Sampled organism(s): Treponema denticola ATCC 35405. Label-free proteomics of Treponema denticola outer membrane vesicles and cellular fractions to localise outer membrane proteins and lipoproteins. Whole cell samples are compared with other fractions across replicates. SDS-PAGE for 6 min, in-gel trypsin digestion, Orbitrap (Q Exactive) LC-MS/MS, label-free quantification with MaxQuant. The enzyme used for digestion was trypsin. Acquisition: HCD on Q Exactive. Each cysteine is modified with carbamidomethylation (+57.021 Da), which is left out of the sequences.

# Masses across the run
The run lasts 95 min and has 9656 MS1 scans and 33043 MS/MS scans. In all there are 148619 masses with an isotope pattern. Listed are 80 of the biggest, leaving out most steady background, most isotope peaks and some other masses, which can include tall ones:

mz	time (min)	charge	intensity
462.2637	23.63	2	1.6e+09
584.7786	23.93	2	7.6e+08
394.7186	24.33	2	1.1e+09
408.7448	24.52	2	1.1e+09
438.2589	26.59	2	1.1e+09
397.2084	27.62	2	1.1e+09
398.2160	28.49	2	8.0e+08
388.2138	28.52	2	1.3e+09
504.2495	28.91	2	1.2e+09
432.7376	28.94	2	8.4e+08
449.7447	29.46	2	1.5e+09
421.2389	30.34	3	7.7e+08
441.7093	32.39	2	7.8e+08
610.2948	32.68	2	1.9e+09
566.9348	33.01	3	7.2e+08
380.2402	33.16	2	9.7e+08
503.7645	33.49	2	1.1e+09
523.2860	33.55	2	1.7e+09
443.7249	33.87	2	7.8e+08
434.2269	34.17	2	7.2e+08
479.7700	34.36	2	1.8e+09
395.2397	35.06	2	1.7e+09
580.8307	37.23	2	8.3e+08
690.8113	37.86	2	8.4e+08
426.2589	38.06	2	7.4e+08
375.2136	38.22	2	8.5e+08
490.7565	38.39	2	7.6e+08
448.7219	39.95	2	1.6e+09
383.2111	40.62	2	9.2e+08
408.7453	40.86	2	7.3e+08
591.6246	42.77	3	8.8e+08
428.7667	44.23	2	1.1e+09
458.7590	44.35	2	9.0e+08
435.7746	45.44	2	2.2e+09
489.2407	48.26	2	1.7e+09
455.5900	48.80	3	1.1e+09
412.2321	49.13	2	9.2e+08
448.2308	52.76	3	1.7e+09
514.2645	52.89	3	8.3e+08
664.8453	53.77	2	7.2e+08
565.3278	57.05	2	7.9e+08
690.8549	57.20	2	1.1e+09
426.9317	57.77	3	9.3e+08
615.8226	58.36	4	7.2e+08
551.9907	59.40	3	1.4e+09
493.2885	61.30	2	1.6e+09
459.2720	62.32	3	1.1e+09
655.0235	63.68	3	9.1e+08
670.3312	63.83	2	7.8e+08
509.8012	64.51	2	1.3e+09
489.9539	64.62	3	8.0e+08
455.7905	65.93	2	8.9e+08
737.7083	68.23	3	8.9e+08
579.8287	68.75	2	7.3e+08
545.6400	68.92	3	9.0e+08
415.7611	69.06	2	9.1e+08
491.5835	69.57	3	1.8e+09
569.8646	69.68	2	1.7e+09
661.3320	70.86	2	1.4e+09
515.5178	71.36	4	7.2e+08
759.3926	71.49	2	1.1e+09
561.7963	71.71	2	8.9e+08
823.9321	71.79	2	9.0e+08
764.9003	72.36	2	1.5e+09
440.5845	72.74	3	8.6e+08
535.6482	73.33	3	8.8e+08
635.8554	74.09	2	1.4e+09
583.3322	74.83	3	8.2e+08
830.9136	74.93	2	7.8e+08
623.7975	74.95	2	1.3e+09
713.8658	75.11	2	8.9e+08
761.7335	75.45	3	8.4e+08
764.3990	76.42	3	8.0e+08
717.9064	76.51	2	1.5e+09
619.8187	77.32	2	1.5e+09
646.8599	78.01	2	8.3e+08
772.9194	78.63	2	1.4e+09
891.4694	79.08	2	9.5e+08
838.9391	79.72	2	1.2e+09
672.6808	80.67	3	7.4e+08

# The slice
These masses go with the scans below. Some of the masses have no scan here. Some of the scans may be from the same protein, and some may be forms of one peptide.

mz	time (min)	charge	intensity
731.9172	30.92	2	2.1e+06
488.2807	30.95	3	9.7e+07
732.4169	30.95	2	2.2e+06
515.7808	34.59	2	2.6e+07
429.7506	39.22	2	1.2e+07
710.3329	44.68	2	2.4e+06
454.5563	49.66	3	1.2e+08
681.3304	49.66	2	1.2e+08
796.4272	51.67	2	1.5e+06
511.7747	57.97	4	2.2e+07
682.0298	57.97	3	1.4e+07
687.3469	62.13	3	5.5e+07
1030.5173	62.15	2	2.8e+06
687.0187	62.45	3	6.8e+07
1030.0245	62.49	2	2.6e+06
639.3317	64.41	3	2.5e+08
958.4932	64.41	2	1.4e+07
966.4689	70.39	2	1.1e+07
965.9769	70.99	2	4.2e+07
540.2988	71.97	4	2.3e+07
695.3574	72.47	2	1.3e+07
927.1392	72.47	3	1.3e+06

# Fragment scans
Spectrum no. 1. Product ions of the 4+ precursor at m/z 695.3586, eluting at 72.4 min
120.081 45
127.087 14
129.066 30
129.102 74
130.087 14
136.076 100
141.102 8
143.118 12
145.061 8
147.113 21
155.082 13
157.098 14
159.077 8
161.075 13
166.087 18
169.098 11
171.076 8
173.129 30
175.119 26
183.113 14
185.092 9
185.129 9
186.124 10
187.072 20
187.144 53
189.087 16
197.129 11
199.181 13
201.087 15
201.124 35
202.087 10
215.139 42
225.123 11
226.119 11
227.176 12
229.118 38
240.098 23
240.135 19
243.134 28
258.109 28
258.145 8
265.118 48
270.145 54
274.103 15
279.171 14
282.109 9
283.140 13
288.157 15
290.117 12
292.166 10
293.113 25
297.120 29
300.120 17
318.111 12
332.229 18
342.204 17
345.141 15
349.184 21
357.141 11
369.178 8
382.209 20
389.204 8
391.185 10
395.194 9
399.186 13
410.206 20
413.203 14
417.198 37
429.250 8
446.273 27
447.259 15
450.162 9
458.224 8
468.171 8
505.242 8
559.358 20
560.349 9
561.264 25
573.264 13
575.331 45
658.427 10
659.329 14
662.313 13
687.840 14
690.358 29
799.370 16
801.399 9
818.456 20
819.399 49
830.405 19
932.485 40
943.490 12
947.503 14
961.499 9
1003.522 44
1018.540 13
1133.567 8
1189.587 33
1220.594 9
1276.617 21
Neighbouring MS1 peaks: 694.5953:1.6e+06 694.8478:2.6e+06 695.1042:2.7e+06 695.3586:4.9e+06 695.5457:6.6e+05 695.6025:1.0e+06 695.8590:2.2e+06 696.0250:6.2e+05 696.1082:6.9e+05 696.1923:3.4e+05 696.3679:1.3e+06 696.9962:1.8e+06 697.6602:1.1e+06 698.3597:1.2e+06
Proposed peptides:
- EQGLYKELVTLEGPSDAECVINGKK via the M+1 peak | confident
From: 8-amino-7-oxononanoate synthase (TDE_2194, Q73KM3)
Peak annotations:
* 136.08 = immonium Y
* 129.10 = y_1-H2O
* 297.12 = b_3-H2O
* 258.11 = b_2
* 446.27 = y_4
* 240.10 = b_2-H2O
* 147.11 = y_1
* 410.21 = b_4-H2O
* 559.36 = y_5
* 818.46 = y_7
* 830.41 = b_7-H2O
* 332.23 = y_3
* 342.20 = internal ELV
* 300.12 = internal PSD
* 274.10 = internal SDA
* 130.09 = y_1-NH3
* 947.50 = y_8
* 687.84 = y_13²⁺
* 659.33 = y_12²⁺
* 1018.54 = y_9
* 573.26 = b_5-H2O
* 943.49 = b_8-H2O
* 357.14 = internal GPSD
* 658.43 = y_6
* 282.11 = internal PSD-H2O
* 1220.59 = y_11
* 961.50 = b_8
* 1133.57 = y_10
* 429.25 = y_4-NH3

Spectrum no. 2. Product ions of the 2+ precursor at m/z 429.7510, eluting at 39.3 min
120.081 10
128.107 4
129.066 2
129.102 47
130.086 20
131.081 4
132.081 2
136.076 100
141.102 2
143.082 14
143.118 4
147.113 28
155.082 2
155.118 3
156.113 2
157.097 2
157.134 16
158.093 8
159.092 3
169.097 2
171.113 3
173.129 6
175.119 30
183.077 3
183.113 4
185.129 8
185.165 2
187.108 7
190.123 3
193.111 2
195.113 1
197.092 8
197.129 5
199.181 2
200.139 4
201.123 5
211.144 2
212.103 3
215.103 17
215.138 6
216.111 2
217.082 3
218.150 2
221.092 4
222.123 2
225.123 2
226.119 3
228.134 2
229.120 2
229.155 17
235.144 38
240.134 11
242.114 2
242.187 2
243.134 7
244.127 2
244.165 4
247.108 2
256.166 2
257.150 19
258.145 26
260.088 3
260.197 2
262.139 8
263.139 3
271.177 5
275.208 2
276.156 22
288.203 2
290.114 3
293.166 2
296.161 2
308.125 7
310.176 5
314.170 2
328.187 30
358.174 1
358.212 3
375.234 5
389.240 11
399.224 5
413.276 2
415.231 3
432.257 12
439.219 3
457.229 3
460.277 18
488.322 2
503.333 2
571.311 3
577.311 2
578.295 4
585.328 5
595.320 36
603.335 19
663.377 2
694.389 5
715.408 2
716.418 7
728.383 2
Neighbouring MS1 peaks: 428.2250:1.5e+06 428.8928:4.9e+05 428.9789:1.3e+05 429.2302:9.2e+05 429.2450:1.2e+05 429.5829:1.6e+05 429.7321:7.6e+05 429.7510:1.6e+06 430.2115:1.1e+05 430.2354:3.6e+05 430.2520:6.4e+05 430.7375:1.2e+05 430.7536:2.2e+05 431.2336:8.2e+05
Proposed peptides:
- AAIE(me)AIEK | probable
From: 8-amino-7-oxononanoate synthase (TDE_2194, Q73KM3)
Peak annotations:
* 129.10 = y_1-H2O
* 328.19 = internal AIE(me)
* 147.11 = y_1
* 258.15 = y_2-H2O
* 276.16 = y_2
* 130.09 = y_1-NH3
* 603.34 = y_5
* 460.28 = y_4
* 143.08 = b_2
* 389.24 = y_3
* 716.42 = y_6
* 310.18 = internal AIE(me)-H2O
* 585.33 = y_5-H2O
* 399.22 = b_4
* 457.23 = internal E(me)AIE
* 256.17 = b_3
* 314.17 = internal AIE
* 296.16 = internal AIE-H2O
* 293.17 = y_5-H2O²⁺

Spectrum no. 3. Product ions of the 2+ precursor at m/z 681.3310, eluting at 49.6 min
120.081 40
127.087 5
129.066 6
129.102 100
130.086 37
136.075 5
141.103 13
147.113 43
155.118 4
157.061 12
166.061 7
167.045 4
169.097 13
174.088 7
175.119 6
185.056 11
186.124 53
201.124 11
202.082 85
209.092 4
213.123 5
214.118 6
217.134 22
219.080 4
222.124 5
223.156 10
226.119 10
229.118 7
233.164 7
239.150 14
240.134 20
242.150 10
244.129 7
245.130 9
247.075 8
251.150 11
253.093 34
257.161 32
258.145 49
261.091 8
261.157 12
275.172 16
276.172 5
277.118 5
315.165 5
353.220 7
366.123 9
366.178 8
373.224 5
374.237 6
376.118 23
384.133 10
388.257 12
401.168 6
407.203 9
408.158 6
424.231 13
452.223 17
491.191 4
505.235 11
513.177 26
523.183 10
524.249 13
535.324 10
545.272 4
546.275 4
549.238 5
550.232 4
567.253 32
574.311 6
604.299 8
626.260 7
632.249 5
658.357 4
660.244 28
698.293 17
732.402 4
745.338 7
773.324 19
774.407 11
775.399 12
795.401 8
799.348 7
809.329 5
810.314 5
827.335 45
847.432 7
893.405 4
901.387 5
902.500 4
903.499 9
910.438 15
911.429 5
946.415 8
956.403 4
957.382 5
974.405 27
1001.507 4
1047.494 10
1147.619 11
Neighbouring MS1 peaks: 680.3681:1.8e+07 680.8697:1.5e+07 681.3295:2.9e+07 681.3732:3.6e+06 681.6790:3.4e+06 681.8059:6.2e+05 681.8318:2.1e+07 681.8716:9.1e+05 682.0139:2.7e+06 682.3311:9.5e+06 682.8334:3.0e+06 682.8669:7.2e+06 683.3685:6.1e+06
Proposed peptides:
- SNIHDMEFLQK | confident
From: 8-amino-7-oxononanoate synthase (TDE_2194, Q73KM3)
Peak annotations:
* 129.10 = y_1-H2O
* 202.08 = b_2
* 258.15 = y_2-NH3
* 827.34 = b_7
* 147.11 = y_1
* 120.08 = immonium F
* 130.09 = y_1-NH3
* 257.16 = y_2-H2O
* 567.25 = b_5
* 974.41 = b_8
* 513.18 = internal HDME
* 376.12 = internal DME
* 452.22 = b_4
* 698.29 = b_6
* 275.17 = y_2
* 910.44 = y_7
* 424.23 = a_4
* 524.25 = y_8²⁺
* 388.26 = y_3
* 185.06 = b_2-NH3
* 535.32 = y_4
* 1047.49 = y_8
* 384.13 = internal HDM
* 523.18 = internal DMEF
* 946.42 = a_8
* 795.40 = y_6
* 366.18 = internal IHD
* 174.09 = a_2
* 408.16 = internal MEF
* 810.31 = b_7-NH3
* 809.33 = b_7-H2O
* 957.38 = b_8-NH3
* 315.17 = b_3
* 549.24 = b_5-H2O
* 956.40 = b_8-H2O
* 893.41 = y_7-NH3

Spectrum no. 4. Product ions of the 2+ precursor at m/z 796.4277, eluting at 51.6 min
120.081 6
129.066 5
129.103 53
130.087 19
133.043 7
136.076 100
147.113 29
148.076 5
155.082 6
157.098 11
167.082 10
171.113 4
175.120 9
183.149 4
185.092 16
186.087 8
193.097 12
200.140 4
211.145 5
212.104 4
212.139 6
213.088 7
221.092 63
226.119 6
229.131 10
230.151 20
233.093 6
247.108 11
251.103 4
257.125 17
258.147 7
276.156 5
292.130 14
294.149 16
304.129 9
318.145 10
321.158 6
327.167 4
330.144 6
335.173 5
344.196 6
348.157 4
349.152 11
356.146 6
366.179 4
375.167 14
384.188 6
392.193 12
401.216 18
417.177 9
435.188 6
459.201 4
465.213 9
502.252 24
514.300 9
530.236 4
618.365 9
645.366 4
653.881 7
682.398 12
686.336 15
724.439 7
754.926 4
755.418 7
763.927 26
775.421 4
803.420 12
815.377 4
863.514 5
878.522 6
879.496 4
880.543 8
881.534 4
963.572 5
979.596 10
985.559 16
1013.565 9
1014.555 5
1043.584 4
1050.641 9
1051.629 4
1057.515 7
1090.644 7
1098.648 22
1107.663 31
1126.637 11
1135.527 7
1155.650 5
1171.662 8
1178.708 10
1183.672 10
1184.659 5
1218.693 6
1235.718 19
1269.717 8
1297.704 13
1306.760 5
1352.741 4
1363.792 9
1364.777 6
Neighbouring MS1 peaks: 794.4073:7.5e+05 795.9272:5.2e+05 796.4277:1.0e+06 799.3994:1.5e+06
Proposed peptides:
- YGAGAGAVRPIIGNM(ox)K via the M+1 peak | confident
From: 8-amino-7-oxononanoate synthase (TDE_2194, Q73KM3)
Peak annotations:
* 136.08 = immonium Y
* 221.09 = b_2
* 129.10 = y_1-H2O
* 1107.66 = y_11-CH4SO
* 147.11 = y_1
* 763.93 = precursor-CH4SO²⁺
* 1098.65 = a_12
* 230.15 = y_2-CH4SO
* 130.09 = y_1-NH3
* 1235.72 = y_13-CH4SO
* 401.22 = y_4-CH4SO
* 257.13 = internal GAGA
* 985.56 = a_11
* 294.15 = y_2
* 292.13 = b_3
* 1297.70 = b_14
* 803.42 = b_9
* 193.10 = a_2
* 349.15 = b_4
* 1126.64 = b_12
* 1178.71 = y_12-CH4SO
* 1183.67 = b_13
* 465.21 = y_4
* 1050.64 = y_10-CH4SO
* 1013.57 = b_11
* 514.30 = y_5-CH4SO
* 1363.79 = y_15-CH4SO
* 1171.66 = y_11
* 1269.72 = a_14
* 186.09 = internal GAG
* 880.54 = y_8-CH4SO
* 724.44 = y_7-CH4SO
* 344.20 = y_3-CH4SO
* 321.16 = a_4
* 1306.76 = y_14-CH4SO
* 775.42 = a_9
* 530.24 = b_7-H2O
* 459.20 = b_6-H2O

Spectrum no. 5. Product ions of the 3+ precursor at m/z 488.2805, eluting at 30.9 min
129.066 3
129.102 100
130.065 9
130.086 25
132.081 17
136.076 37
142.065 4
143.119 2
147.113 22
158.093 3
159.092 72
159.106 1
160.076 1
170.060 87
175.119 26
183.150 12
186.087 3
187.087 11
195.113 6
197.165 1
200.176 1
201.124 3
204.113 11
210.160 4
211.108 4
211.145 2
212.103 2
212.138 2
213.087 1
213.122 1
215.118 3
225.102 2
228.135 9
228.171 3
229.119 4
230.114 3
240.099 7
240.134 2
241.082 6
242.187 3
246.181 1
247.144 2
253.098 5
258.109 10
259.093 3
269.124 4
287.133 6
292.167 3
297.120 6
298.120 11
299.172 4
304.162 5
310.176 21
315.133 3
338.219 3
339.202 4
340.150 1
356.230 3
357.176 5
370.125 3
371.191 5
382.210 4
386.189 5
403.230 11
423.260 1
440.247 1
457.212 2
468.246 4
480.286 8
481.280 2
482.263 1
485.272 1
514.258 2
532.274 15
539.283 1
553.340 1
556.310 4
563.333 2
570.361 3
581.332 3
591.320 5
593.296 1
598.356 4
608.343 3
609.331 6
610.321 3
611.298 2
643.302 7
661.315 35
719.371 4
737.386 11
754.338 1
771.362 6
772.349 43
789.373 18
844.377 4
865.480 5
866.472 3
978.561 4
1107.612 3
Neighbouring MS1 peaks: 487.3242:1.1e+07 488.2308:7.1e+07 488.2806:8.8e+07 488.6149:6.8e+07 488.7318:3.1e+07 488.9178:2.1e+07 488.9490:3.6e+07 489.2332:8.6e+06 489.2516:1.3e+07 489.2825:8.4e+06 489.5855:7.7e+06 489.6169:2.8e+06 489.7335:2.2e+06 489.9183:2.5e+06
Proposed peptides:
- KVQELKEQGLYK | confident
From: 8-amino-7-oxononanoate synthase (TDE_2194, Q73KM3)
Peak annotations:
* 129.10 = y_1-H2O
* 136.08 = immonium Y
* 130.09 = y_1-NH3
* 147.11 = y_1
* 310.18 = y_2
* 737.39 = y_6
* 480.29 = y_4
* 297.12 = internal EQG-H2O
* 609.33 = y_10-H2O²⁺
* 357.18 = internal VQE
* 591.32 = y_5-NH3
* 371.19 = internal QEL
* 865.48 = y_7
* 468.25 = b_4-NH3
* 719.37 = y_6-H2O
* 339.20 = b_3-NH3
* 598.36 = b_5
* 299.17 = internal QGL
* 978.56 = y_8
* 210.16 = b_2-H2O
* 228.17 = b_2
* 315.13 = internal EQG
* 292.17 = y_2-H2O
* 608.34 = y_5
* 338.22 = b_3-H2O
* 581.33 = b_5-NH3
* 356.23 = b_3
* 1107.61 = y_9
* 570.36 = a_5
* 211.15 = b_2-NH3
* 423.26 = y_3
* 200.18 = a_2
* 485.27 = b_4
Further peaks fit a co-eluting peptide: WQEEVER/2 at m/z 488.23, with y_1 175.12, y_2 304.16, y_3 403.23, y_4 532.27, y_5 661.32, y_6 789.37

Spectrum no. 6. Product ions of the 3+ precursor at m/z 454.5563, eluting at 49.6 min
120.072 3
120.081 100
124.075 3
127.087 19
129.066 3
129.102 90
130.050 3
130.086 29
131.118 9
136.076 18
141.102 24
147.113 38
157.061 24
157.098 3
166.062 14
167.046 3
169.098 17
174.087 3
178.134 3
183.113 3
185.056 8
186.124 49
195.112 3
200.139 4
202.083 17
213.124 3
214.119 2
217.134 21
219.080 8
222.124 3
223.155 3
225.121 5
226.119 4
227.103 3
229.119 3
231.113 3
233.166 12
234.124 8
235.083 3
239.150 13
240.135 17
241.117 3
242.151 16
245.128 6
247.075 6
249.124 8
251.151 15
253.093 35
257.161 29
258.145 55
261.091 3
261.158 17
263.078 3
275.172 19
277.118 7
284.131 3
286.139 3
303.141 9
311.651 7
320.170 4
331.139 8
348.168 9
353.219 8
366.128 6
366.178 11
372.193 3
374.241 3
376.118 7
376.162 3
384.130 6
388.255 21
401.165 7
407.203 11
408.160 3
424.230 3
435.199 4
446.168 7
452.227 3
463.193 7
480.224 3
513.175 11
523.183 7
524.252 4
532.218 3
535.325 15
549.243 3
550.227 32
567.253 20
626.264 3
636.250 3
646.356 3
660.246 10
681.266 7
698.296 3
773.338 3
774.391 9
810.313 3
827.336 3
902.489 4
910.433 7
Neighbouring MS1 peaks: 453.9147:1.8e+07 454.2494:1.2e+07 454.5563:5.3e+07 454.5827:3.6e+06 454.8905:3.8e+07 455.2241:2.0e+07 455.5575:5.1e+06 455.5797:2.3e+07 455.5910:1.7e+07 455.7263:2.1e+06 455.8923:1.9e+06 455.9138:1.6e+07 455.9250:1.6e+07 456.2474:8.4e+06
The same neutral mass as scan 3, at another charge and at about the same time. Recurring here: scan 3's b_6, b_7, y_1, y_2, y_3, y_4, y_7 and y_8²⁺.
Proposed peptides:
- SNIHDMEFLQK | confident
From: 8-amino-7-oxononanoate synthase (TDE_2194, Q73KM3)
Peak annotations:
* 120.08 = immonium F
* 129.10 = y_1-H2O
* 258.15 = y_2-NH3
* 147.11 = y_1
* 550.23 = b_5-NH3
* 130.09 = y_1-NH3
* 257.16 = y_2-H2O
* 388.26 = y_3
* 567.25 = b_5
* 275.17 = y_2
* 202.08 = b_2
* 535.33 = y_4
* 513.18 = internal HDME
* 366.18 = internal IHD
* 185.06 = b_2-NH3
* 910.43 = y_7
* 376.12 = internal DME
* 681.27 = b_6-NH3
* 523.18 = internal DMEF
* 435.20 = b_4-NH3
* 524.25 = y_8²⁺
* 646.36 = y_5-H2O
* 408.16 = internal MEF
* 424.23 = a_4
* 827.34 = b_7
* 698.30 = b_6
* 284.13 = b_5²⁺
* 810.31 = b_7-NH3
* 452.23 = b_4
* 480.22 = internal NIHD
* 174.09 = a_2
* 549.24 = b_5-H2O

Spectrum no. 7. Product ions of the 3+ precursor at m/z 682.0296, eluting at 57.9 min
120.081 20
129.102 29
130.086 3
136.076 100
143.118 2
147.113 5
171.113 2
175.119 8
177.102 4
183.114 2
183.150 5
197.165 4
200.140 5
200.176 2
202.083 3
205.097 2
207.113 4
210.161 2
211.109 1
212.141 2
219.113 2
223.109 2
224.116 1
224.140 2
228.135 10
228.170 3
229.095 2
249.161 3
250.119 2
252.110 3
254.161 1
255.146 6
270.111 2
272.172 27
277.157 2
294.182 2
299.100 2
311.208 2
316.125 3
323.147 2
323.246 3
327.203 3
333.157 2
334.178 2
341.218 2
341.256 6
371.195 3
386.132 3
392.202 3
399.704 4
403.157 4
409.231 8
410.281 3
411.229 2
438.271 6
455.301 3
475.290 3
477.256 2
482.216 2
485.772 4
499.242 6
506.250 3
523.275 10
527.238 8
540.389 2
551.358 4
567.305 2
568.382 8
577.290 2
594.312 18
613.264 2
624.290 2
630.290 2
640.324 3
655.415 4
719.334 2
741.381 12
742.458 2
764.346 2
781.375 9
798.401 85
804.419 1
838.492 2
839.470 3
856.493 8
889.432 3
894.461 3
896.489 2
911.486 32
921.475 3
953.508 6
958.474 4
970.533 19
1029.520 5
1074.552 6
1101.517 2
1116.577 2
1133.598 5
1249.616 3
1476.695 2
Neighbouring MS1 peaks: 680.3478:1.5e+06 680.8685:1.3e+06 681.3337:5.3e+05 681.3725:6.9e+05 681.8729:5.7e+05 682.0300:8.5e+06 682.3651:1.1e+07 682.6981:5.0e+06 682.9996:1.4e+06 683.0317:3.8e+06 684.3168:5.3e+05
Proposed peptides:
- KVINLSSNNYLGFANHPR | confident
From: 8-amino-7-oxononanoate synthase (TDE_2194, Q73KM3)
Peak annotations:
* 136.08 = immonium Y
* 798.40 = y_7
* 911.49 = y_8
* 272.17 = y_2
* 120.08 = immonium F
* 970.53 = b_9
* 594.31 = y_5
* 741.38 = y_6
* 523.28 = y_4
* 228.14 = internal IN
* 781.38 = y_7-NH3
* 856.49 = b_8
* 568.38 = b_5
* 175.12 = y_1
* 409.23 = y_3
* 1074.55 = y_9
* 341.26 = b_3
* 255.15 = y_2-NH3
* 953.51 = b_9-NH3
* 438.27 = b_4-NH3
* 200.14 = internal IN-CO
* 1133.60 = b_10
* 655.42 = b_6
* 551.36 = b_5-NH3
* 485.77 = b_9²⁺
* 399.70 = y_7²⁺
* 177.10 = internal GF-CO
* 403.16 = internal SSNN
* 506.25 = y_4-NH3
* 228.17 = b_2
* 894.46 = y_8-NH3
* 252.11 = internal NH
* 392.20 = y_3-NH3
* 839.47 = b_8-NH3
* 202.08 = internal SN
* 371.20 = y_6²⁺
* 316.13 = internal SNN
* 249.16 = internal YL-CO
* 455.30 = b_4
* 323.25 = b_3-H2O
* 327.20 = internal VIN
* 577.29 = y_5-NH3
* 334.18 = internal YLG
* 229.10 = internal NN
* 171.11 = internal LG
* 540.39 = a_5
* 210.16 = b_2-H2O
* 341.22 = internal INL
* 323.15 = internal ANH
* 1476.70 = y_13
* 1116.58 = b_10-NH3
* 333.16 = internal FAN
* 477.26 = b_9-NH3²⁺
* 567.31 = b_10²⁺
* 200.18 = a_2
* 219.11 = internal FA
* 143.12 = internal LG-CO
* 205.10 = internal GF
* 277.16 = internal YL
* 224.12 = internal NH-CO
* 254.16 = y_2-H2O

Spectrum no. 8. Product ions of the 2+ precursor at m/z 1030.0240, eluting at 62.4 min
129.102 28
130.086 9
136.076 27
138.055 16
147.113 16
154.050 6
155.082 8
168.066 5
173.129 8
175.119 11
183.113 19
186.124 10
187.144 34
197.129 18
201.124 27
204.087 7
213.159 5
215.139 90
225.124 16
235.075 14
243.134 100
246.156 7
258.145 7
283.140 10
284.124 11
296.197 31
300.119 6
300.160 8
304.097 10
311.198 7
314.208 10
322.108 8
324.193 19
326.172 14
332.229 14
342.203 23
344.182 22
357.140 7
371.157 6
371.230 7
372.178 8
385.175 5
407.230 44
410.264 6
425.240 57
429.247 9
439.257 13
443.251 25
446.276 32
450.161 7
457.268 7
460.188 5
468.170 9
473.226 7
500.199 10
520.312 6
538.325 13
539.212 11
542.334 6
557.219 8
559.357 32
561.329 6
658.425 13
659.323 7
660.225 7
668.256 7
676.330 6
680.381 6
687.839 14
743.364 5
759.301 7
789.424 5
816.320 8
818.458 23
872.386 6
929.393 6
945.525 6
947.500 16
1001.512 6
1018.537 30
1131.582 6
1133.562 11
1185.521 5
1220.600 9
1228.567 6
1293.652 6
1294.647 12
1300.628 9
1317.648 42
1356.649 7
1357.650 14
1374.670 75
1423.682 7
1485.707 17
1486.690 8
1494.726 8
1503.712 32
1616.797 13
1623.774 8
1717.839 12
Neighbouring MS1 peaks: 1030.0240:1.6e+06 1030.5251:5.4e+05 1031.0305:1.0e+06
Proposed peptides:
- ELVTLEGPSDAECVINGKK | confident
From: 8-amino-7-oxononanoate synthase (TDE_2194, Q73KM3)
Peak annotations:
* 243.13 = b_2
* 215.14 = a_2
* 1374.67 = y_13
* 425.24 = b_4-H2O
* 1317.65 = y_12
* 446.28 = y_4
* 1503.71 = y_14
* 559.36 = y_5
* 1018.54 = y_9
* 129.10 = y_1-H2O
* 201.12 = internal VT
* 443.25 = b_4
* 342.20 = b_3
* 818.46 = y_7
* 344.18 = internal TLE
* 183.11 = internal VT-H2O
* 324.19 = b_3-H2O
* 1485.71 = y_14-H2O
* 225.12 = b_2-H2O
* 147.11 = y_1
* 947.50 = y_8
* 1357.65 = y_13-NH3
* 332.23 = y_3
* 326.17 = internal TLE-H2O
* 687.84 = y_13²⁺
* 1616.80 = y_15
* 538.33 = b_5-H2O
* 658.43 = y_6
* 1717.84 = y_16
* 284.12 = internal EGP
* 1133.56 = y_10
* 314.21 = a_3
* 500.20 = internal PSDAE
* 186.12 = internal GK
* 1220.60 = y_11
* 429.25 = y_4-NH3
* 130.09 = y_1-NH3
* 1300.63 = y_12-NH3
* 1486.69 = y_14-NH3
* 173.13 = internal VT-CO
* 155.08 = internal GP
* 659.32 = y_12²⁺
* 357.14 = internal GPSD
* 1356.65 = y_13-H2O
* 660.23 = internal PSDAEC
* 371.16 = internal EGPS
* 1001.51 = y_9-NH3
* 300.12 = internal PSD
* 542.33 = y_5-NH3
* 460.19 = internal AECV
* 213.16 = internal LV

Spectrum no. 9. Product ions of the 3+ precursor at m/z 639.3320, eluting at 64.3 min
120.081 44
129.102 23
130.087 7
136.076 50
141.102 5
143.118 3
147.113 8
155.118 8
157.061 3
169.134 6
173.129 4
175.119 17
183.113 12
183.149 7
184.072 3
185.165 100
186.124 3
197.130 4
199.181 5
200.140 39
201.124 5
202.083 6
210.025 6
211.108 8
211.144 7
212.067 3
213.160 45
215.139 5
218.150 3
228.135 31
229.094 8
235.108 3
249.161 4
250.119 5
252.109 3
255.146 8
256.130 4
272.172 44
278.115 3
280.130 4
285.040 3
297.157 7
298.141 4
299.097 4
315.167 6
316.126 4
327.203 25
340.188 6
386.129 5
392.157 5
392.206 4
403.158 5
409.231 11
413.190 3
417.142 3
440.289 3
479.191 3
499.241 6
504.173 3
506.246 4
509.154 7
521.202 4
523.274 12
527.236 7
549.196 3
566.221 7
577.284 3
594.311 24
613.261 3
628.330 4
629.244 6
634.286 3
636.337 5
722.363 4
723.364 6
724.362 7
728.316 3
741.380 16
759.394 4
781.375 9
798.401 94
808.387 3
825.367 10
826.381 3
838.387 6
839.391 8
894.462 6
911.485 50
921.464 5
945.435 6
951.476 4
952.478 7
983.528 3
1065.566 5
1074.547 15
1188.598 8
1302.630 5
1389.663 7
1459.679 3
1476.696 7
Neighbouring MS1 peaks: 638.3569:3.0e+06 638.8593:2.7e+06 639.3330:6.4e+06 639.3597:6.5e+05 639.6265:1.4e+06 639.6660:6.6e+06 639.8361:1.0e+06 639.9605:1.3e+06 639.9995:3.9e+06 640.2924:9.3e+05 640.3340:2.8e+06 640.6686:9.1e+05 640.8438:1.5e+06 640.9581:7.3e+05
Relative to scan 7, the neutral mass is about 128.09 Da lighter. Shared peaks include scan 7's y_3, y_4, y_5, y_6, y_7, y_8, y_9 and y_13. Shifted by that mass: that scan's b_3 to 213.16 (b_2 here), b_4 to 327.20 (b_3 here), b_5 to 440.29 (b_4 here).
Proposed peptides:
- VINLSSNNYLGFANHPR | confident
From: 8-amino-7-oxononanoate synthase (TDE_2194, Q73KM3)
Peak annotations:
* 185.17 = a_2
* 798.40 = y_7
* 136.08 = immonium Y
* 911.49 = y_8
* 213.16 = b_2
* 120.08 = immonium F
* 272.17 = y_2
* 200.14 = internal IN-CO
* 228.14 = internal IN
* 327.20 = b_3
* 594.31 = y_5
* 175.12 = y_1
* 741.38 = y_6
* 1074.55 = y_9
* 183.11 = internal LS-H2O
* 523.27 = y_4
* 409.23 = y_3
* 781.38 = y_7-NH3
* 229.09 = internal NN
* 255.15 = y_2-NH3
* 1188.60 = y_10
* 1476.70 = y_13
* 1389.66 = y_12
* 297.16 = internal NLS-H2O
* 315.17 = internal NLS
* 894.46 = y_8-NH3
* 202.08 = internal SN
* 403.16 = internal SSNN
* 201.12 = internal LS
* 250.12 = internal NY-CO
* 1302.63 = y_11
* 392.16 = internal NNY
* 506.25 = y_4-NH3
* 392.21 = y_3-NH3
* 316.13 = internal SNN
* 173.13 = internal LS-CO
* 252.11 = internal NH
* 184.07 = internal SN-H2O
* 479.19 = internal SNNY
* 577.28 = y_5-NH3
* 1459.68 = y_13-NH3
* 278.12 = internal NY
* 440.29 = b_4

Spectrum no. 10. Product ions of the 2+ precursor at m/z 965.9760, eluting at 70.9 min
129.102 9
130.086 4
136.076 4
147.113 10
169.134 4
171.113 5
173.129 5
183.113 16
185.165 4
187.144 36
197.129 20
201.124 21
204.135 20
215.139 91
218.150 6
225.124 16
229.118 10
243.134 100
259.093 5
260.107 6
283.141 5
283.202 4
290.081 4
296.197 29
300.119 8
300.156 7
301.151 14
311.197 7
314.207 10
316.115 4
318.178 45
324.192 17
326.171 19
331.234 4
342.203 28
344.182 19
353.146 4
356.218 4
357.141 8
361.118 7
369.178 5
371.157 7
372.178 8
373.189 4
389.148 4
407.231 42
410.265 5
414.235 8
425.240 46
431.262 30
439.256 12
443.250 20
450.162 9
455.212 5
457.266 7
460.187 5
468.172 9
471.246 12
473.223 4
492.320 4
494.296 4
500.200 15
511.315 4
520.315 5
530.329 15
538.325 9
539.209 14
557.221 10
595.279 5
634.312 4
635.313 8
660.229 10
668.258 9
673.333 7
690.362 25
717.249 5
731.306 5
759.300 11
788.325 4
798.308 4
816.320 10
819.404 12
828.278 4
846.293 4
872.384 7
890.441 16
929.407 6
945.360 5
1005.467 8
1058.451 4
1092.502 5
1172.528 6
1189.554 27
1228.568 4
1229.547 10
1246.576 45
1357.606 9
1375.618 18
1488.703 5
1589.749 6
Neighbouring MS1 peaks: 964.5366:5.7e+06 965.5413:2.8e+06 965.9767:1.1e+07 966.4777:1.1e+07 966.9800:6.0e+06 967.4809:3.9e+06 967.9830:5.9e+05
Against scan 8, the neutral mass is about 128.10 Da lighter. Shared peaks include that scan's b_2, b_3, b_4 and y_1. Shifted by that mass: that scan's y_3 to 204.14 (y_2 here), y_4 to 318.18 (y_3 here), y_5 to 431.26 (y_4 here), y_6 to 530.33 (y_5 here), y_7 to 690.36 (y_6 here).
Proposed peptides:
- ELVTLEGPSDAECVINGK | confident
From: 8-amino-7-oxononanoate synthase (TDE_2194, Q73KM3)
Peak annotations:
* 243.13 = b_2
* 215.14 = a_2
* 425.24 = b_4-H2O
* 318.18 = y_3
* 1246.58 = y_12
* 431.26 = y_4
* 342.20 = b_3
* 1189.55 = y_11
* 690.36 = y_6
* 201.12 = internal VT
* 443.25 = b_4
* 204.14 = y_2
* 326.17 = internal TLE-H2O
* 344.18 = internal TLE
* 1375.62 = y_13
* 324.19 = b_3-H2O
* 183.11 = internal VT-H2O
* 225.12 = b_2-H2O
* 890.44 = y_8
* 500.20 = internal PSDAE
* 530.33 = y_5
* 301.15 = y_3-NH3
* 819.40 = y_7
* 314.21 = a_3
* 660.23 = internal PSDAEC
* 1229.55 = y_12-NH3
* 147.11 = y_1
* 129.10 = y_1-H2O
* 538.33 = b_5-H2O
* 1357.61 = y_13-H2O
* 300.12 = internal PSD
* 357.14 = internal GPSD
* 414.24 = y_4-NH3
* 1005.47 = y_9
* 300.16 = internal LEG
* 371.16 = internal EGPS
* 361.12 = internal AEC
* 673.33 = y_6-NH3
* 1589.75 = y_15
* 260.11 = internal CV
* 1172.53 = y_11-NH3
* 1488.70 = y_14
* 460.19 = internal AECV
* 1092.50 = y_10
* 595.28 = y_11²⁺
* 173.13 = internal VT-CO
* 389.15 = internal ECV
* 373.19 = internal CVI
* 1228.57 = y_12-H2O
* 130.09 = y_1-NH3
* 316.12 = internal DAE
* 290.08 = internal EC

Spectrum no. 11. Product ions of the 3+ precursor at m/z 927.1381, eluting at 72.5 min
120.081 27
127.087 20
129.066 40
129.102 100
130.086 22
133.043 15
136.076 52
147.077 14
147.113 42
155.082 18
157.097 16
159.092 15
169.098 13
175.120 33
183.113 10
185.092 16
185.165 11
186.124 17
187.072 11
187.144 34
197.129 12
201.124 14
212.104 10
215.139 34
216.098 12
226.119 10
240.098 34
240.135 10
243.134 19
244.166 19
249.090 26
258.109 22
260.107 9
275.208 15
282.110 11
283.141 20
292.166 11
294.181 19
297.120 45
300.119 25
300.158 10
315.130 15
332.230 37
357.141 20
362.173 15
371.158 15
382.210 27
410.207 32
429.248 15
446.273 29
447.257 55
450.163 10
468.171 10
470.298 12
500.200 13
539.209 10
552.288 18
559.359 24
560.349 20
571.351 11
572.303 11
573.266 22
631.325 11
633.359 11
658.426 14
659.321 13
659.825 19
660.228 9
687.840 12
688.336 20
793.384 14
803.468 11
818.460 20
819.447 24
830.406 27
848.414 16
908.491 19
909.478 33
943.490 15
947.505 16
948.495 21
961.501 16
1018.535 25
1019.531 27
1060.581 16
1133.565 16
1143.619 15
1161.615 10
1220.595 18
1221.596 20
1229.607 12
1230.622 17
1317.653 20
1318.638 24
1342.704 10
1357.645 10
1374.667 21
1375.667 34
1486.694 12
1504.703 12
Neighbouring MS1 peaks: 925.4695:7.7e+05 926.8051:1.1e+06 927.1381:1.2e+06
Proposed peptides:
- EQGLYKELVTLEGPSDAECVINGKK via the M+2 peak | probable
From: 8-amino-7-oxononanoate synthase (TDE_2194, Q73KM3)
Peak annotations:
* 129.10 = y_1-H2O
* 136.08 = immonium Y
* 297.12 = b_3-H2O
* 147.11 = y_1
* 332.23 = y_3
* 1375.67 = y_13 isotope
* 240.10 = b_2-H2O
* 410.21 = b_4-H2O
* 446.27 = y_4
* 1019.53 = y_9 isotope
* 830.41 = b_7-H2O
* 300.12 = internal PSD
* 1018.54 = y_9
* 559.36 = y_5
* 258.11 = b_2
* 130.09 = y_1-NH3
* 573.27 = b_5-H2O
* 1374.67 = y_13
* 1221.60 = y_11 isotope
* 357.14 = internal GPSD
* 818.46 = y_7
* 1317.65 = y_12
* 688.34 = y_13²⁺ isotope
* 659.83 = y_12²⁺ isotope
* 1220.60 = y_11
* 848.41 = b_7
* 947.51 = y_8
* 961.50 = b_8
* 1133.57 = y_10
* 133.04 = immonium C(cam)
* 275.21 = y_2
* 943.49 = b_8-H2O
* 371.16 = internal EGPS
* 429.25 = y_4-NH3
* 315.13 = b_3
* 658.43 = y_6
* 500.20 = internal PSDAE
* 659.32 = y_12²⁺
* 687.84 = y_13²⁺
* 470.30 = internal KELV
* 1486.69 = y_14-NH3
* 282.11 = internal PSD-H2O
* 572.30 = b_10-H2O²⁺
* 1161.62 = b_10
* 300.16 = internal LEG
* 1357.65 = y_13-NH3
* 660.23 = internal PSDAEC

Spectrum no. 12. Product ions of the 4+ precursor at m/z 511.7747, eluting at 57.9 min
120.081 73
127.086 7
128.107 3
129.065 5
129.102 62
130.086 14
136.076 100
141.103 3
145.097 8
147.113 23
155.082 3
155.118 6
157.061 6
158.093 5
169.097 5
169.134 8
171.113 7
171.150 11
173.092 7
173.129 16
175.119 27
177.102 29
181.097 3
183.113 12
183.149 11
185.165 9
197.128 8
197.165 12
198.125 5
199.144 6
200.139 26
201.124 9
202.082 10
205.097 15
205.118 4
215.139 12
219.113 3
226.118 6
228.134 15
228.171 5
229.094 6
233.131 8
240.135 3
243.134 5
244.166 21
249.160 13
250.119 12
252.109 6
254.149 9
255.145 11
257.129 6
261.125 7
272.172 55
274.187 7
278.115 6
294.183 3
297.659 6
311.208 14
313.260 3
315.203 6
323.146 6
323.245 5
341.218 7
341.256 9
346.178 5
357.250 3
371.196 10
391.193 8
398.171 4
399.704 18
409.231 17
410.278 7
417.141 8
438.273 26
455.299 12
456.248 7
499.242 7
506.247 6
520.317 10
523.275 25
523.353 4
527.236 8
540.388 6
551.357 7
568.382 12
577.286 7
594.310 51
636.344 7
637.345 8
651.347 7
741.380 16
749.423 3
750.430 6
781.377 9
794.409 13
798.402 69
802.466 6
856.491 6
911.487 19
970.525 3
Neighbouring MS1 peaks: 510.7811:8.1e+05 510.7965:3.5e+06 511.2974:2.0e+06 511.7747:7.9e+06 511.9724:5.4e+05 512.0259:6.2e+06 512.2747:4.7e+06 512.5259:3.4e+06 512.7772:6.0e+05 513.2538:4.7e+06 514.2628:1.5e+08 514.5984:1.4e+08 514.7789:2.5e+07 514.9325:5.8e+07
Same neutral mass as scan 7, at another charge and at about the same time. Recurring here: scan 7's y_3, y_4, y_5, y_6, y_6²⁺, y_7, y_7²⁺ and y_8.
Proposed peptides:
- KVINLSSNNYLGFANHPR | confident
From: 8-amino-7-oxononanoate synthase (TDE_2194, Q73KM3)
Peak annotations:
* 136.08 = immonium Y
* 120.08 = immonium F
* 798.40 = y_7
* 272.17 = y_2
* 594.31 = y_5
* 177.10 = internal GF-CO
* 175.12 = y_1
* 438.27 = b_4-NH3
* 200.14 = internal IN-CO
* 523.28 = y_4
* 911.49 = y_8
* 399.70 = y_7²⁺
* 409.23 = y_3
* 173.13 = internal LS-CO
* 741.38 = y_6
* 228.13 = internal IN
* 205.10 = internal GF
* 250.12 = internal NY-CO
* 455.30 = b_4
* 183.11 = internal LS-H2O
* 568.38 = b_5
* 255.15 = y_2-NH3
* 202.08 = internal SN
* 371.20 = y_6²⁺
* 781.38 = y_7-NH3
* 201.12 = internal LS
* 341.26 = b_3
* 391.19 = y_7-NH3²⁺
* 577.29 = y_5-NH3
* 456.25 = y_8²⁺
* 551.36 = b_5-NH3
* 341.22 = internal INL
* 171.11 = internal LG
* 297.66 = y_5²⁺
* 278.12 = internal NY
* 540.39 = a_5
* 506.25 = y_4-NH3
* 229.09 = internal NN
* 856.49 = b_8
* 252.11 = internal NH
* 323.15 = internal ANH
* 323.25 = b_3-H2O
* 158.09 = y_1-NH3
* 228.17 = b_2
* 205.12 = y_3²⁺
* 313.26 = a_3
* 219.11 = internal FA
* 970.53 = b_9

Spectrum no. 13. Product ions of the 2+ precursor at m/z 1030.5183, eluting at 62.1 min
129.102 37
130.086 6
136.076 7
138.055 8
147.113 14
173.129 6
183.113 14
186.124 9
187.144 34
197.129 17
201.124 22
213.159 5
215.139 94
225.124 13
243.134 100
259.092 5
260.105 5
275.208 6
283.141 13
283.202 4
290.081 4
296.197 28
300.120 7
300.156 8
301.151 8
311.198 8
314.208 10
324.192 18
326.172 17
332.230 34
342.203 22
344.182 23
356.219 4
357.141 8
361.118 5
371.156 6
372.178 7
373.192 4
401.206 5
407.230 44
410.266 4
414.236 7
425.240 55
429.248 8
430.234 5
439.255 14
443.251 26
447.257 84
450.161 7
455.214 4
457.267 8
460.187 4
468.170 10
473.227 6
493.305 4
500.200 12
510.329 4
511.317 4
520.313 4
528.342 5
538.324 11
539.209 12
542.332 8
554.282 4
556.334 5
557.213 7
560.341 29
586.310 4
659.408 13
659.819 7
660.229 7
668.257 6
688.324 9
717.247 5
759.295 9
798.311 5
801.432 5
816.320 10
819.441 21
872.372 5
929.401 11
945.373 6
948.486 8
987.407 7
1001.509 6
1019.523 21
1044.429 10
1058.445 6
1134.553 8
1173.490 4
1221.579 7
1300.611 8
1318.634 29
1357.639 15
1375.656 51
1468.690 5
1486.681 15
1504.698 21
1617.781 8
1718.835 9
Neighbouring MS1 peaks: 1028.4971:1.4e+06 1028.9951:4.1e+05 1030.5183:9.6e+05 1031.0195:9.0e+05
Compared with scan 8, this peptide measures about 0.99 Da heavier. Shared peaks include scan 8's b_2, b_3, b_4, y_1 and y_3. Shifted by that mass: that scan's y_4 to 447.26, y_5 to 560.34, y_6 to 659.41, y_7 to 819.44, y_8 to 948.49.
Proposed peptides:
- ELVTLEGPSDAECVIN(deam)GKK | confident
From: 8-amino-7-oxononanoate synthase (TDE_2194, Q73KM3)
Peak annotations:
* 243.13 = b_2
* 215.14 = a_2
* 447.26 = y_4
* 425.24 = b_4-H2O
* 1375.66 = y_13
* 129.10 = y_1-H2O
* 332.23 = y_3
* 560.34 = y_5
* 1318.63 = y_12
* 443.25 = b_4
* 344.18 = internal TLE
* 201.12 = internal VT
* 342.20 = b_3
* 1504.70 = y_14
* 819.44 = y_7
* 1019.52 = y_9
* 324.19 = b_3-H2O
* 326.17 = internal TLE-H2O
* 1357.64 = y_13-H2O
* 1486.68 = y_14-H2O
* 183.11 = internal VT-H2O
* 147.11 = y_1
* 659.41 = y_6
* 225.12 = b_2-H2O
* 500.20 = internal PSDAE
* 538.32 = b_5-H2O
* 314.21 = a_3
* 688.32 = y_13²⁺
* 186.12 = internal GK
* 1718.84 = y_16
* 948.49 = y_8
* 1617.78 = y_15
* 301.15 = internal N(deam)GK
* 429.25 = y_4-H2O
* 357.14 = internal GPSD
* 1300.61 = y_12-H2O
* 300.16 = internal LEG
* 1134.55 = y_10
* 660.23 = internal PSDAEC
* 1221.58 = y_11
* 659.82 = y_12²⁺
* 414.24 = internal IN(deam)GK
* 300.12 = internal PSD
* 371.16 = internal EGPS
* 1001.51 = y_9-H2O
* 275.21 = y_2
* 173.13 = internal VT-CO
* 130.09 = y_1-NH3
* 361.12 = internal AEC
* 213.16 = internal LV
* 401.21 = internal TLEG
* 528.34 = a_5
* 430.23 = y_4-NH3
* 260.11 = internal CV
* 556.33 = b_5
* 460.19 = internal AECV
* 290.08 = internal EC
* 373.19 = internal CVI

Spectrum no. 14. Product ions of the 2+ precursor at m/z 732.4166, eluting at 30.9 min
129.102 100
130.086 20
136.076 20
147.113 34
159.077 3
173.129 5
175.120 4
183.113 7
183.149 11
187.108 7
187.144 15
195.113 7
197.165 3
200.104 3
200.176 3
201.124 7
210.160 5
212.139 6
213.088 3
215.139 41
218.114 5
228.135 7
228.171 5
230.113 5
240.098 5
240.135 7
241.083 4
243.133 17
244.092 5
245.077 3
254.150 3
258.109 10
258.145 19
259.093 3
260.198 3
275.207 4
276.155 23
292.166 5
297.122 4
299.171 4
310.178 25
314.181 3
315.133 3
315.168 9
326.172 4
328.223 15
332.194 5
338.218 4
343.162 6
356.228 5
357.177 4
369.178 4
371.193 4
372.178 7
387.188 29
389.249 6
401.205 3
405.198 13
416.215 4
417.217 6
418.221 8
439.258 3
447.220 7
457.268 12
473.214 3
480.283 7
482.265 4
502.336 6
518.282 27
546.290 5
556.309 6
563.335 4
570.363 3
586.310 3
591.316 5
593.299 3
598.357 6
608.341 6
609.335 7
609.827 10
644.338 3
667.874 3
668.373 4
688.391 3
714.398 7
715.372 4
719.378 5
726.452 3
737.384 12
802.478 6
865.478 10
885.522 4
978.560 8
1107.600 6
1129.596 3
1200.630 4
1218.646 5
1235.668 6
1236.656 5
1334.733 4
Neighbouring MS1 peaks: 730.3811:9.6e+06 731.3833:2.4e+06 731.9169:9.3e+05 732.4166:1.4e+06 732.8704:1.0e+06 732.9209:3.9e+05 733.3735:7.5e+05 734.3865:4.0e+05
Proposed peptides:
- KVQELKEQGLYK via the M+1 peak | confident
From: 8-amino-7-oxononanoate synthase (TDE_2194, Q73KM3)
Peak annotations:
* 129.10 = y_1-H2O
* 147.11 = y_1
* 310.18 = y_2
* 136.08 = immonium Y
* 130.09 = y_1-NH3
* 737.38 = y_6
* 609.83 = y_10-NH3²⁺
* 865.48 = y_7
* 978.56 = y_8
* 480.28 = y_4
* 609.34 = y_10-H2O²⁺
* 1235.67 = y_10
* 608.34 = y_5
* 598.36 = b_5
* 1107.60 = y_9
* 228.17 = b_2
* 210.16 = b_2-H2O
* 1218.65 = y_10-NH3
* 356.23 = b_3
* 719.38 = y_6-H2O
* 591.32 = y_5-NH3
* 292.17 = y_2-H2O
* 338.22 = b_3-H2O
* 371.19 = internal QEL
* 357.18 = internal VQE
* 297.12 = internal EQG-H2O
* 1334.73 = y_11
* 668.37 = y_11²⁺ isotope
* 299.17 = internal QGL
* 315.13 = internal EQG
* 667.87 = y_11²⁺
* 200.18 = a_2
* 570.36 = a_5
* 726.45 = b_6

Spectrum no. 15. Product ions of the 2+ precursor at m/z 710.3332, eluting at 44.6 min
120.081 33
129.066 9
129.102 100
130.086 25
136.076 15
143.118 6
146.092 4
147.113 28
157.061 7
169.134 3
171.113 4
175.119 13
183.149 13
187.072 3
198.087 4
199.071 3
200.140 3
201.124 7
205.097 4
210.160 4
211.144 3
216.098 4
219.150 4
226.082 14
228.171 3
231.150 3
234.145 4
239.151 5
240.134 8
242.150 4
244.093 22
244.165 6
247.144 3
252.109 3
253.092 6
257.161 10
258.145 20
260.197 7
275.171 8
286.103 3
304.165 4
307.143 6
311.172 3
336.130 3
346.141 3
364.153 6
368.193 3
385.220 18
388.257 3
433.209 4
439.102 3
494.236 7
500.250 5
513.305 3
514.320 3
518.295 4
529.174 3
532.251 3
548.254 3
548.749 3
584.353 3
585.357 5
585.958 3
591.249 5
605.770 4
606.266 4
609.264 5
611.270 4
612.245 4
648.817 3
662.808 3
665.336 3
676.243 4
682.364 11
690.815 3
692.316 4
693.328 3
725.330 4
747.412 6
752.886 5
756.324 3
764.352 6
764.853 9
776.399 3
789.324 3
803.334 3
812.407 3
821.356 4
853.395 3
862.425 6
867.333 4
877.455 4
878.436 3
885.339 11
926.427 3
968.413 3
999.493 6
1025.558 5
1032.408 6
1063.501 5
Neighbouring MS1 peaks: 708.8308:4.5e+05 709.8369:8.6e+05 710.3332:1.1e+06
Compared with scan 3, the neutral mass is about 58.00 Da heavier. Recurring here: that scan's y_1, y_2 and y_3. Moved by the same mass: that scan's b_7 to 885.34, b_8 to 1032.41.
Proposed peptides:
- (ac)-SNIHDM(ox)EFLQK | confident
From: 8-amino-7-oxononanoate synthase (TDE_2194, Q73KM3)
Peak annotations:
* 129.10 = y_1-H2O
* 120.08 = immonium F
* 147.11 = y_1
* 130.09 = y_1-NH3
* 244.09 = b_2
* 258.15 = y_2-NH3
* 226.08 = b_2-H2O
* 885.34 = b_7
* 257.16 = y_2-H2O
* 275.17 = y_2
* 494.24 = b_4
* 999.49 = y_8-CH4SO
* 1032.41 = b_8
* 609.26 = b_5
* 591.25 = b_5-H2O
* 500.25 = y_8-CH4SO²⁺
* 1063.50 = y_8
* 867.33 = b_7-H2O
* 518.30 = y_4-NH3
* 216.10 = a_2
* 532.25 = y_8²⁺
* 926.43 = y_7
* 388.26 = y_3
* 968.41 = b_8-CH4SO
* 529.17 = internal HDM(ox)E

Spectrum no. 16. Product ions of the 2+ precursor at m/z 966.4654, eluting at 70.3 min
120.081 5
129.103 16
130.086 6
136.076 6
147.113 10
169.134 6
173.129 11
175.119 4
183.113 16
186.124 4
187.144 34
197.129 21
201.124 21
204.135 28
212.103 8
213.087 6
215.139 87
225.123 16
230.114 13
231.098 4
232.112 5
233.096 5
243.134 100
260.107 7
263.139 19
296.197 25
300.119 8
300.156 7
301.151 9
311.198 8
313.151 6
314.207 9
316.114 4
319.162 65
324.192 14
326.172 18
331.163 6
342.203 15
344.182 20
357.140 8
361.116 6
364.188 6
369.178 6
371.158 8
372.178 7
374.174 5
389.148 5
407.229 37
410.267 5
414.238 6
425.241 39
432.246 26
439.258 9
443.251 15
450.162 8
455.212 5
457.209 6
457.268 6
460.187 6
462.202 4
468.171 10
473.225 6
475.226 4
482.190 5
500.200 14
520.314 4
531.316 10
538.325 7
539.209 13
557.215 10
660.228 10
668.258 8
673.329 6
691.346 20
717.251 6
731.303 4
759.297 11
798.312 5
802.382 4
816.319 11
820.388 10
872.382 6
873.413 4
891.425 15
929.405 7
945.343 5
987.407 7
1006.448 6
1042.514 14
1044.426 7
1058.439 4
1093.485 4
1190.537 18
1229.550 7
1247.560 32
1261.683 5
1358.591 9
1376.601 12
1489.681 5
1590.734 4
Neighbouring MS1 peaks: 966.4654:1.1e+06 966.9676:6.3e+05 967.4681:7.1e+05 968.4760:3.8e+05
Relative to scan 10, the neutral mass is about 0.98 Da heavier. The peaks in common include that scan's b_2, b_3, b_4, y_1 and y_2. Shifted by that mass: scan 10's y_3 to 319.16, y_4 to 432.25, y_5 to 531.32, y_6 to 691.35, y_7 to 820.39.
Proposed peptides:
- ELVTLEGPSDAECVIN(deam)GK | confident
From: 8-amino-7-oxononanoate synthase (TDE_2194, Q73KM3)
Peak annotations:
* 243.13 = b_2
* 215.14 = a_2
* 319.16 = y_3
* 425.24 = b_4-H2O
* 1247.56 = y_12
* 204.14 = y_2
* 432.25 = y_4
* 201.12 = internal VT
* 691.35 = y_6
* 344.18 = internal TLE
* 1190.54 = y_11
* 326.17 = internal TLE-H2O
* 129.10 = y_1-H2O
* 225.12 = b_2-H2O
* 183.11 = internal VT-H2O
* 342.20 = b_3
* 443.25 = b_4
* 891.43 = y_8
* 500.20 = internal PSDAE
* 324.19 = b_3-H2O
* 1376.60 = y_13
* 173.13 = internal VT-CO
* 147.11 = y_1
* 820.39 = y_7
* 660.23 = internal PSDAEC
* 531.32 = y_5
* 314.21 = a_3
* 301.15 = y_3-H2O
* 1358.59 = y_13-H2O
* 357.14 = internal GPSD
* 300.12 = internal PSD
* 371.16 = internal EGPS
* 538.33 = b_5-H2O
* 300.16 = internal LEG
* 1229.55 = y_12-H2O
* 260.11 = internal CV
* 1006.45 = y_9
* 414.24 = y_4-H2O
* 130.09 = y_1-NH3
* 361.12 = internal AEC
* 460.19 = internal AECV
* 389.15 = internal ECV
* 1489.68 = y_14
* 232.11 = internal CV-CO
* 316.11 = internal DAE
* 802.38 = y_7-H2O
* 186.12 = y_2-H2O
* 1093.49 = y_10
* 1590.73 = y_15
* 873.41 = y_8-H2O

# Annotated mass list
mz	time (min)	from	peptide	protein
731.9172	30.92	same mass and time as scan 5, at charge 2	KVQELKEQGLYK	TDE_2194
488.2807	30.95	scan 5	KVQELKEQGLYK	TDE_2194
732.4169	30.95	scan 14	KVQELKEQGLYK via the M+1 peak	TDE_2194
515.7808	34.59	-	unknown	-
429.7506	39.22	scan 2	AAIE(me)AIEK	TDE_2194
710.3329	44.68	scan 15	(ac)-SNIHDM(ox)EFLQK	TDE_2194
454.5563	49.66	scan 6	SNIHDMEFLQK	TDE_2194
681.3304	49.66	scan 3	SNIHDMEFLQK	TDE_2194
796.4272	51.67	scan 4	YGAGAGAVRPIIGNM(ox)K via the M+1 peak	TDE_2194
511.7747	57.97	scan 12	KVINLSSNNYLGFANHPR	TDE_2194
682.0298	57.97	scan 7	KVINLSSNNYLGFANHPR	TDE_2194
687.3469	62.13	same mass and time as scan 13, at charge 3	ELVTLEGPSDAECVIN(deam)GKK	TDE_2194
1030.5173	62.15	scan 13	ELVTLEGPSDAECVIN(deam)GKK	TDE_2194
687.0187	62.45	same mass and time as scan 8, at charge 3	ELVTLEGPSDAECVINGKK	TDE_2194
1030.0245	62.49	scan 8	ELVTLEGPSDAECVINGKK	TDE_2194
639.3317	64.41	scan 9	VINLSSNNYLGFANHPR	TDE_2194
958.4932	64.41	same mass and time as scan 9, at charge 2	VINLSSNNYLGFANHPR	TDE_2194
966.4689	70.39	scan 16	ELVTLEGPSDAECVIN(deam)GK	TDE_2194
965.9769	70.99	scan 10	ELVTLEGPSDAECVINGK	TDE_2194
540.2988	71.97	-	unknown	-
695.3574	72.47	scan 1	EQGLYKELVTLEGPSDAECVINGKK via the M+1 peak	TDE_2194
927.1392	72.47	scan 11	EQGLYKELVTLEGPSDAECVINGKK via the M+2 peak	TDE_2194

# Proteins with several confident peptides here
- Scans 1, 2, 3, 4, 5, 6, 7, 8, 9, 10, 11, 12, 13, 14, 15 and 16: 9 peptides of 8-amino-7-oxononanoate synthase (TDE_2194, Q73KM3). These scans cover residues 2-60 and 64-87 of its 395 residues.